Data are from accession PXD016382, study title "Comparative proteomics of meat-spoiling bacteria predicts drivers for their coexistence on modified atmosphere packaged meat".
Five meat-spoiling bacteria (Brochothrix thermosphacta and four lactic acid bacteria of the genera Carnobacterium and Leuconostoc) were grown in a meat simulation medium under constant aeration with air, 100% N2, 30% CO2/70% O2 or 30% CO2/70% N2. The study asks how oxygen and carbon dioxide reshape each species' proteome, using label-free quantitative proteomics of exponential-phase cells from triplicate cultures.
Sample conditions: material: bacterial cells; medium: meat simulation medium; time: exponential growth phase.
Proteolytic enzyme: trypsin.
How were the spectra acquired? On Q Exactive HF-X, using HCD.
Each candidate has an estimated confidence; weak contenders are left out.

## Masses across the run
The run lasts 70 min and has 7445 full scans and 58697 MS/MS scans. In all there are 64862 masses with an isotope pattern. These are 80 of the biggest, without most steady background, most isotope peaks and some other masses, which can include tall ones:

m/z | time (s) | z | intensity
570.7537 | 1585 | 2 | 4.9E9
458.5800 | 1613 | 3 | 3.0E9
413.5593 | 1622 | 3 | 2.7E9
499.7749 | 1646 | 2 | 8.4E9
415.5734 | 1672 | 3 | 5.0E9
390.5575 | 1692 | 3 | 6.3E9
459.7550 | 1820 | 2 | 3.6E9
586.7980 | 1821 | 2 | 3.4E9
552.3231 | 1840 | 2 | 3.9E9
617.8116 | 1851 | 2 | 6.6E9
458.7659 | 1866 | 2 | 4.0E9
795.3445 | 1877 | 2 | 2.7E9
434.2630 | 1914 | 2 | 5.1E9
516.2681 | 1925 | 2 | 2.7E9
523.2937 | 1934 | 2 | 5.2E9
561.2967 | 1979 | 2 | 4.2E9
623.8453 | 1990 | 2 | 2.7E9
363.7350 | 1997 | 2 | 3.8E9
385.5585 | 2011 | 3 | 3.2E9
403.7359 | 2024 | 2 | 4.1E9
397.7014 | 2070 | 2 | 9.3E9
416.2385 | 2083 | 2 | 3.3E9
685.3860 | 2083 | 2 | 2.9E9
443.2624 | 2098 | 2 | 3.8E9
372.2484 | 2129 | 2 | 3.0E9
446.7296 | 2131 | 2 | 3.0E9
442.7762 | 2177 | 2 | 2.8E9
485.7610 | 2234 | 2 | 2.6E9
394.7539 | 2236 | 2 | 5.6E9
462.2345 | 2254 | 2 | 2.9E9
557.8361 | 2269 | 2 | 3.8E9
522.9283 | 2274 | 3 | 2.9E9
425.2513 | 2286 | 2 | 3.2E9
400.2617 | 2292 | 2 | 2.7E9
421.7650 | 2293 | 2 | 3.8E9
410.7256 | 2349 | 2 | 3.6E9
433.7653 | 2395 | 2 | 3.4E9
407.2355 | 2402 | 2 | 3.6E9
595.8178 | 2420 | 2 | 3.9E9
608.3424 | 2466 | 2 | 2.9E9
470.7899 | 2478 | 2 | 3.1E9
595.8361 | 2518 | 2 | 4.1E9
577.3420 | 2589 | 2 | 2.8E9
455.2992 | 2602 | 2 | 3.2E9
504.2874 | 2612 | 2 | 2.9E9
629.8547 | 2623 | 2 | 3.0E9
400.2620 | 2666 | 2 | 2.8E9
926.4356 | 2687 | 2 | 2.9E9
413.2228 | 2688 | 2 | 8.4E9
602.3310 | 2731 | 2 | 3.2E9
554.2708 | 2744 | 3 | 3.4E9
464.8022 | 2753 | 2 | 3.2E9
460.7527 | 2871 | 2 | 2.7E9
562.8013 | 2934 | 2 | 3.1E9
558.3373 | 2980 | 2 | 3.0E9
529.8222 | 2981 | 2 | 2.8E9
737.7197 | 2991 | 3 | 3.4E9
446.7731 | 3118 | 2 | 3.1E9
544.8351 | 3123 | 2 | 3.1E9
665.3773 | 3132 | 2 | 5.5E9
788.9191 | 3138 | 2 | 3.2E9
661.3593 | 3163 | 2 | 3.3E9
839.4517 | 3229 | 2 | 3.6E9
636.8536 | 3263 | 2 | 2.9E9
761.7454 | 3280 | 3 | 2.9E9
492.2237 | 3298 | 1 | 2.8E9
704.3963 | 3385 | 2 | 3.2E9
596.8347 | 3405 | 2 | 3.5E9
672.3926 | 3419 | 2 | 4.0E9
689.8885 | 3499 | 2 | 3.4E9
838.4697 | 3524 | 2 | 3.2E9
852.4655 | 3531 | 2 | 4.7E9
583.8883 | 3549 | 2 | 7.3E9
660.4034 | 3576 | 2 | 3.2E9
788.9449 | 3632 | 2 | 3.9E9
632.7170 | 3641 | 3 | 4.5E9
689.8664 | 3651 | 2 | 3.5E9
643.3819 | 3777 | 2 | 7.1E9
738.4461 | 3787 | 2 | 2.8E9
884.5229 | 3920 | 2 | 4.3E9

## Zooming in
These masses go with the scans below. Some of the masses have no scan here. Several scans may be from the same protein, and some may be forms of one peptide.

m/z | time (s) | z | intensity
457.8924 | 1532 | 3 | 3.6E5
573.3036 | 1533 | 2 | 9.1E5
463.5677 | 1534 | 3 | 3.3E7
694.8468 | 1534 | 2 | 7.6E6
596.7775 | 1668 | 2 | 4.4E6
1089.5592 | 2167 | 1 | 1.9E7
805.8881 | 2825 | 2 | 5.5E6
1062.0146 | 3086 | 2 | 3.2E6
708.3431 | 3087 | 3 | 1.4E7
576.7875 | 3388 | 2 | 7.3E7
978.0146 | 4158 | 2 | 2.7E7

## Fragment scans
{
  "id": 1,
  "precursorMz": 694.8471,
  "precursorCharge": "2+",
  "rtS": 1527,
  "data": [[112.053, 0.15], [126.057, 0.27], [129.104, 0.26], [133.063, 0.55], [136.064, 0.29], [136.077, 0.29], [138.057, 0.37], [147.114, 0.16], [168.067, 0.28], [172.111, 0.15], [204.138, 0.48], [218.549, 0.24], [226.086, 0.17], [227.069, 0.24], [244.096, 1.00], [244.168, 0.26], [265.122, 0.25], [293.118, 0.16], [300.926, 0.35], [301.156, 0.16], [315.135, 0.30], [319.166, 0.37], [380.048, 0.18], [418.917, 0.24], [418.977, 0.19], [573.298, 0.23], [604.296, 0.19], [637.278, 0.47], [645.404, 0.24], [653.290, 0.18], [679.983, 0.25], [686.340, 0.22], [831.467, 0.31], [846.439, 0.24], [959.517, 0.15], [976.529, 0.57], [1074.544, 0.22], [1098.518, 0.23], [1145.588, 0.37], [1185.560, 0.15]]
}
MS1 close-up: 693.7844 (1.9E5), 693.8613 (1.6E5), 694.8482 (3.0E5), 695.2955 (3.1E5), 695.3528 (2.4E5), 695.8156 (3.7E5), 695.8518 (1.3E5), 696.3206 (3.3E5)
Hits: {"DQADQGEVKVDGK": 0.99}
Marked peaks:
129.104 → y1-H2O+
147.114 → y1+
204.138 → y2+
226.086 → b2-H2O+
227.069 → b2-NH3+
244.096 → b2+
301.156 → y3-H2O+
315.135 → b3+
319.166 → y3+
573.298 → y11++
645.404 → y6+
686.340 → parent-NH3++
831.467 → y8+
959.517 → y9+
1074.544 → y10+
1145.588 → y11+
1185.560 → b11+

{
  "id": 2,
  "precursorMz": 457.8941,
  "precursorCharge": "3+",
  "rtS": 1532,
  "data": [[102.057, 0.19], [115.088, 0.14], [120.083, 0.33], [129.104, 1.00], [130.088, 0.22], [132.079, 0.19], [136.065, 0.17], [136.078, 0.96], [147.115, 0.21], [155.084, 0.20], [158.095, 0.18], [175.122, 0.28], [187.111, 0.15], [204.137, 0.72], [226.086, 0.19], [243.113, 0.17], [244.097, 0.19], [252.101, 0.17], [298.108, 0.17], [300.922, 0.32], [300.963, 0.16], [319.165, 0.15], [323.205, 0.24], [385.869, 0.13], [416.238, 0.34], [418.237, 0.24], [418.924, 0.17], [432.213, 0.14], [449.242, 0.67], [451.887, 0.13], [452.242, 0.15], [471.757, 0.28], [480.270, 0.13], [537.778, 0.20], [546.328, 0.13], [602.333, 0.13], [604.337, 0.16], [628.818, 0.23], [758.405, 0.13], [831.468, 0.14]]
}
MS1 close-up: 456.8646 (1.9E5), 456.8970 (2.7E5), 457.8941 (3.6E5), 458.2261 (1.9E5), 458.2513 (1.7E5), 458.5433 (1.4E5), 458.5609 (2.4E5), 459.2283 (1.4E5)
Hits: {"DQADQ(-17.03)GEVKVDGK": 0.35, "DQ(-17.03)ADQGEVKVDGK": 0.20}
The peaks do not settle the modification site.
Marked peaks (first sequence):
102.057 → imm. E
129.104 → y1-H2O+
130.088 → y1-NH3+
147.115 → y1+
187.111 → y2-NH3+
204.137 → y2+
226.086 → b2-H2O+
244.097 → b2+
298.108 → b3-NH3+
319.165 → y3+
323.205 → y6++
416.238 → y8++
418.237 → y4+
451.887 → parent-H2O+++
471.757 → y9++
546.328 → y5+
628.818 → y12++
831.468 → y8+

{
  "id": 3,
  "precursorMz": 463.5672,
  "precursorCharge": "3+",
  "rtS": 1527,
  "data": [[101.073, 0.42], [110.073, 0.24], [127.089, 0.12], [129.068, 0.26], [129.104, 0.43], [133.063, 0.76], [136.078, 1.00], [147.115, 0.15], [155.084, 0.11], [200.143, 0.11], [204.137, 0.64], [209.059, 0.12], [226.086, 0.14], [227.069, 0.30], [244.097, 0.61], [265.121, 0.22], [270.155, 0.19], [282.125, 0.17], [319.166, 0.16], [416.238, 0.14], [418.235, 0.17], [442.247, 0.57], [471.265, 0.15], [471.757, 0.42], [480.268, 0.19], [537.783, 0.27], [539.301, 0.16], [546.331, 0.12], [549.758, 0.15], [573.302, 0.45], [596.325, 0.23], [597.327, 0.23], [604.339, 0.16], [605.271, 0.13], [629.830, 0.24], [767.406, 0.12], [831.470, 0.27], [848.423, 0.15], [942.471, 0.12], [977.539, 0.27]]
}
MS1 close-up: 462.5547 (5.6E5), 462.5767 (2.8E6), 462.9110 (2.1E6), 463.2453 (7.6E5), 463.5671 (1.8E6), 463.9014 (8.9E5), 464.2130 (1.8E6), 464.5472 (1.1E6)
The same neutral mass as scan 1, at another charge and at about the same time. Shared peaks include that scan's b2+, y1+, y2+, y3+, y8+ and y11++.
Hits: {"DQADQGEVKVDGK": 0.99}
Marked peaks:
101.073 → imm. Q
129.104 → y1-H2O+
147.115 → y1+
204.137 → y2+
226.086 → b2-H2O+
227.069 → b2-NH3+
244.097 → b2+
319.166 → y3+
416.238 → y8++
418.235 → y4+
471.265 → y9-H2O++
471.757 → y9-NH3++
480.268 → y9++
537.783 → y10++
546.331 → y5+
573.302 → y11++
831.470 → y8+

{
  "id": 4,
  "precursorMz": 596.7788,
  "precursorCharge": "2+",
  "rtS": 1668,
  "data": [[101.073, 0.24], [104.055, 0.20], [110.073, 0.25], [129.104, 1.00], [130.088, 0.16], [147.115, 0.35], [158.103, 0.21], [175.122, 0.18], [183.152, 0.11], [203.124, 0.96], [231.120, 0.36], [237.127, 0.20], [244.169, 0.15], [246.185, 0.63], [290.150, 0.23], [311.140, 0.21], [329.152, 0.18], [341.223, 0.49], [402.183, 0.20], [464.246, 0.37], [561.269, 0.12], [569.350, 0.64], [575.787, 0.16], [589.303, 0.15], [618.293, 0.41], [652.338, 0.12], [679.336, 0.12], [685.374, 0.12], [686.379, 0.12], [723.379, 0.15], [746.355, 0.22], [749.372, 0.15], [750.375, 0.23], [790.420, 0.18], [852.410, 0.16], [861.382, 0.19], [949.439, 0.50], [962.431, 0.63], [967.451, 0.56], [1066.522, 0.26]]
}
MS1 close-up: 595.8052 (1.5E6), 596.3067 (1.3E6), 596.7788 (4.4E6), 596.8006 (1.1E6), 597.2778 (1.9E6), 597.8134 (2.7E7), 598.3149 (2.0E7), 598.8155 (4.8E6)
Hits: {"MVTDQGGVDDR": 0.99}
Marked peaks:
101.073 → imm. Q
104.055 → imm. M
175.122 → y1+
203.124 → a2+
231.120 → b2+
290.150 → y2+
329.152 → internal-GGVD
561.269 → y5+
618.293 → y6+
746.355 → y7+
861.382 → y8+
962.431 → y9+

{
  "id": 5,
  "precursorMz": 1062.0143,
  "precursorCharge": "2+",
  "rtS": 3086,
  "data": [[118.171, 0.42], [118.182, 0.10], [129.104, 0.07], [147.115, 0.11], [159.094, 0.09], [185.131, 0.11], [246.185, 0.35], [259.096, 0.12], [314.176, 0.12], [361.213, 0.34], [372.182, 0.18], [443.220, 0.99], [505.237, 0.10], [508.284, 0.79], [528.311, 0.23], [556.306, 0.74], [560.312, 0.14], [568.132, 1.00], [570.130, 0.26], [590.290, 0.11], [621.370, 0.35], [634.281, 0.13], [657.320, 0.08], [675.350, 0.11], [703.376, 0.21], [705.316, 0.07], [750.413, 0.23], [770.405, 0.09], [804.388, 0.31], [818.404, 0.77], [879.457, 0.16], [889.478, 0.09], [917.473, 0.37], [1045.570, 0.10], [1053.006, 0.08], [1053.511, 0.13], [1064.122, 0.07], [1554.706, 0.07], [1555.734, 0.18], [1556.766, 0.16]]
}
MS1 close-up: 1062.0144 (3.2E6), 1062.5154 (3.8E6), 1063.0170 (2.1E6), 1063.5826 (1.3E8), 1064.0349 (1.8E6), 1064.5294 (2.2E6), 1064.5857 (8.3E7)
Hits: {"EIWFMGVDRDQADQGEVK": 0.60}
Marked peaks:
147.115 → y1+
159.094 → imm. W
246.185 → y2+
560.312 → y5+
657.320 → y6-H2O+
1053.006 → parent-H2O++
1053.511 → parent-H2O++ M+1

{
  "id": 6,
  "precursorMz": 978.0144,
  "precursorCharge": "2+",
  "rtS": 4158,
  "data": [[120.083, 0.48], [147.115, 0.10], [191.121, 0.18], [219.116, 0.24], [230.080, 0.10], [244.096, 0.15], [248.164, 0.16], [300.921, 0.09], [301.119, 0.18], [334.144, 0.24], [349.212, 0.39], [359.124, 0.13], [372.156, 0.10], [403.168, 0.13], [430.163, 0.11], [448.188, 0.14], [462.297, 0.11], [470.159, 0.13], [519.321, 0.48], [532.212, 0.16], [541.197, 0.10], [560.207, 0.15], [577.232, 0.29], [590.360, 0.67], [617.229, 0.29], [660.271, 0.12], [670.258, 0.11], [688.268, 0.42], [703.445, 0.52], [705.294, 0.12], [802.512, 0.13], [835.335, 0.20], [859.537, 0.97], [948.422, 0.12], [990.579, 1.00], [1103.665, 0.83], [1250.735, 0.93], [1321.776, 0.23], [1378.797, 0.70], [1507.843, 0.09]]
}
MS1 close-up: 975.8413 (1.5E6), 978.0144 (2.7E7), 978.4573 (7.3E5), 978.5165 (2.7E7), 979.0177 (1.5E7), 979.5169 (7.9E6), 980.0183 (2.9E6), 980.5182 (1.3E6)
Hits: {"FADNEGAFLMGVIAGLTTK": 0.99}
Marked peaks:
120.083 → imm. F
147.115 → y1+
191.121 → a2+
219.116 → b2+
230.080 → internal-DN
244.096 → internal-NE
248.164 → y2+
301.119 → internal-ADN
334.144 → b3+
349.212 → y3+
359.124 → internal-DNE
372.156 → internal-NEGA
430.163 → internal-ADNE
448.188 → b4+
462.297 → y4+
519.321 → y5+
560.207 → b5-NH3+
577.232 → b5+
590.360 → y6+
617.229 → b6-NH3+
688.268 → b7-NH3+
703.445 → y7+
705.294 → b7+
802.512 → y8+
835.335 → b8-NH3+
859.537 → y9+
948.422 → b9-NH3+
990.579 → y10+
1103.665 → y11+
1250.735 → y12+
1321.776 → y13+
1378.797 → y14+
1507.843 → y15+

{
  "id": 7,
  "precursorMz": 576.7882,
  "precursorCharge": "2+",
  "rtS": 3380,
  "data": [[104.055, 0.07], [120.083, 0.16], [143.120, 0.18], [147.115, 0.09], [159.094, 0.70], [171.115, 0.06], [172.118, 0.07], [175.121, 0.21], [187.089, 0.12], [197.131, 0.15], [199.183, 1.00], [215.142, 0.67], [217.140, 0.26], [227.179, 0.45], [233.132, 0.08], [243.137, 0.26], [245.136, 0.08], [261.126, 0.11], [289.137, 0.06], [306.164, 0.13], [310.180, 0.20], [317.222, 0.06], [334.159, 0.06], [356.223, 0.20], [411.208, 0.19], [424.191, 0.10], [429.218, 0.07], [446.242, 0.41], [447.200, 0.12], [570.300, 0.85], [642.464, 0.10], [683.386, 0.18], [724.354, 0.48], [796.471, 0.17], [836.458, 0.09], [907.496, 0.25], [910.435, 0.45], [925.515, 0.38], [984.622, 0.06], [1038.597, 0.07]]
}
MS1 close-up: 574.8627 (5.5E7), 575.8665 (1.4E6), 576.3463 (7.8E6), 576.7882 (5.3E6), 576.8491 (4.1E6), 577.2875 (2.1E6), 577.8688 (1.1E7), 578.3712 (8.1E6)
Hits: {"EIWFMGVDR": 0.99}
Marked peaks:
104.055 → imm. M
120.083 → imm. F
159.094 → imm. W
175.121 → y1+
215.142 → a2+
243.137 → b2+
306.164 → internal-WF-CO
334.159 → internal-WF
411.208 → b3-H2O+
429.218 → b3+
446.242 → y4+
724.354 → y6+
910.435 → y7+

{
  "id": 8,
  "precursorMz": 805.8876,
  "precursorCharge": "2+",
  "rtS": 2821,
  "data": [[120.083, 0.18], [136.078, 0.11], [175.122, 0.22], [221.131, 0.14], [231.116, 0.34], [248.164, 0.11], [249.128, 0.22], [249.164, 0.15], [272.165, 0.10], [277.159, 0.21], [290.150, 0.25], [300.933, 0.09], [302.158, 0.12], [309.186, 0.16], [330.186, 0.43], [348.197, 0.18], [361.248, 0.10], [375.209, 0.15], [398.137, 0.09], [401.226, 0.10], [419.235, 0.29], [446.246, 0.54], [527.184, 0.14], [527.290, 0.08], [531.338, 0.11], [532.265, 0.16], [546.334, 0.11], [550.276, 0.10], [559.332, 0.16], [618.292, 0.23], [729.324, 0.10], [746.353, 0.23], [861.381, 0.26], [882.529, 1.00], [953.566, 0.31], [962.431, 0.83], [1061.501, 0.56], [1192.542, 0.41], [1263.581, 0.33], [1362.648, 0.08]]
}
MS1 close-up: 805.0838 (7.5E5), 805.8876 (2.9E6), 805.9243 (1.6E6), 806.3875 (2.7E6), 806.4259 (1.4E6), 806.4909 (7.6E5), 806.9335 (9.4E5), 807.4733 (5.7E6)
Against scan 4, this peptide measures about 418.22 Da heavier. Recurring here: scan 4's y1+, y2+, y6+, y7+, y8+ and y9+.
Hits: {"FTVAMVTDQGGVDDR": 0.99}
Marked peaks:
120.083 → imm. F
175.122 → y1+
221.131 → a2+
231.116 → b2-H2O+
249.128 → b2+
272.165 → internal-TVA
290.150 → y2+
302.158 → internal-VAM
330.186 → b3-H2O+
348.197 → b3+
401.226 → b4-H2O+
419.235 → b4+
532.265 → b5-H2O+
550.276 → b5+
618.292 → y6+
729.324 → y7-NH3+
746.353 → y7+
861.381 → y8+
962.431 → y9+
1061.501 → y10+
1192.542 → y11+
1263.581 → y12+
1362.648 → y13+

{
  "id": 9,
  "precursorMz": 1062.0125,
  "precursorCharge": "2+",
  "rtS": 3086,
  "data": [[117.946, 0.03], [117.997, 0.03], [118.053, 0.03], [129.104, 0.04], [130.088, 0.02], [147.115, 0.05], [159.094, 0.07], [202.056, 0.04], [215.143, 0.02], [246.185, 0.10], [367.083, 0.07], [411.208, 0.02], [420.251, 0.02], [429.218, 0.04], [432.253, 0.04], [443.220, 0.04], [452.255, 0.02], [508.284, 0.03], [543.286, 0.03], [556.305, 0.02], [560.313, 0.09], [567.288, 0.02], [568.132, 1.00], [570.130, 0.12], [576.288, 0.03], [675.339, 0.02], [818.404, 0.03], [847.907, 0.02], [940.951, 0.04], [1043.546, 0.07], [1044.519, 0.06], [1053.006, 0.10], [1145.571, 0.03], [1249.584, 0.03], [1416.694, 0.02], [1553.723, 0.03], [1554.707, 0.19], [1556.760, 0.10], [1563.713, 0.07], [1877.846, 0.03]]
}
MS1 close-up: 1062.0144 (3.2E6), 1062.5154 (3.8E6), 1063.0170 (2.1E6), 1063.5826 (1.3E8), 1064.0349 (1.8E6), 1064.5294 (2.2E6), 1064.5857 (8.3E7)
Compared with scan 7, this peptide measures about 970.45 Da heavier. The peaks in common include that scan's b3+. Moved by the same mass: scan 7's y1+ to 1145.571 (y10+ here), y4+ to 1416.694 (y13+ here).
Hits: {"EIWFMGVDRDQADQGEVK": 0.99}
Marked peaks:
129.104 → y1-H2O+
130.088 → y1-NH3+
147.115 → y1+
159.094 → imm. W
215.143 → a2+
246.185 → y2+
411.208 → b3-H2O+
429.218 → b3+
432.253 → y4+
543.286 → y5-NH3+
560.313 → y5+
576.288 → b4+
675.339 → y6+
847.907 → y15++
940.951 → y16++
1053.006 → parent-H2O++
1145.571 → y10+
1249.584 → b10+
1416.694 → y13+
1563.713 → b13+
1877.846 → b16+

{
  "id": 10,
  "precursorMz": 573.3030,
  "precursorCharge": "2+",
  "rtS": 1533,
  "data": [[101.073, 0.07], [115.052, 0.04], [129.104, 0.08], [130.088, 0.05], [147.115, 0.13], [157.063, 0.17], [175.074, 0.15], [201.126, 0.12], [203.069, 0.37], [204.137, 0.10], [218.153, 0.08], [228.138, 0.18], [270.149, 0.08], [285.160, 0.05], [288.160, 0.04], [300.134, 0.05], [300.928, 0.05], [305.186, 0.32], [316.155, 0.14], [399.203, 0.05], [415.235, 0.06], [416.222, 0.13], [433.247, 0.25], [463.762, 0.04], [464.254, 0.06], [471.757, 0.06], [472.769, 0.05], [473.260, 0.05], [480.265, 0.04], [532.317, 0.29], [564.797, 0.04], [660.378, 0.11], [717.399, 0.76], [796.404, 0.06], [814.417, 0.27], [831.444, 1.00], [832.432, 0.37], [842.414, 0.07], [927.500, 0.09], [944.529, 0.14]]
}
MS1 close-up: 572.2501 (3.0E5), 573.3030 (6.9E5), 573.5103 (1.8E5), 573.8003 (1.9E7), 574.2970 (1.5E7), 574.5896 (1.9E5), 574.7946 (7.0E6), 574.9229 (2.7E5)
Hits: {"ADQGEVKVDGK": 0.40}
Marked peaks:
130.088 → y1-NH3+
147.115 → y1+
204.137 → y2+
471.757 → y9-NH3++
480.265 → y9++
814.417 → y8-NH3+
831.444 → y8+

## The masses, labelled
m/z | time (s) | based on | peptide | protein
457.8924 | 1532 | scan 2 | DQADQ(-17.03)GEVKVDGK (only a guess) | nupN, if the peptide is right
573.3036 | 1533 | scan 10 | ADQGEVKVDGK (only a guess) | nupN, if the peptide is right
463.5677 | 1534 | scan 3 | DQADQGEVKVDGK | nupN
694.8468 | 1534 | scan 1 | DQADQGEVKVDGK | nupN
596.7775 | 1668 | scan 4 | MVTDQGGVDDR | nupN
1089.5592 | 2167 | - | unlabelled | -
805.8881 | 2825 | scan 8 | FTVAMVTDQGGVDDR | nupN
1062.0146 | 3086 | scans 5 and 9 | EIWFMGVDRDQADQGEVK | nupN
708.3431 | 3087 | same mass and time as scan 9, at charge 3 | EIWFMGVDRDQADQGEVK | nupN
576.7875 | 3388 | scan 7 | EIWFMGVDR | nupN
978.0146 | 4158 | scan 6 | FADNEGAFLMGVIAGLTTK | nupN

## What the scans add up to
- Scans 1, 3, 4, 6, 7, 8 and 9: 6 peptides of BMP family ABC transporter substrate-binding protein (nupN, A0A1D2KQK5). These scans cover residues 39-53, 146-164 and 254-275 of its 354 residues. Scans 2, 5 and 10 may belong here too.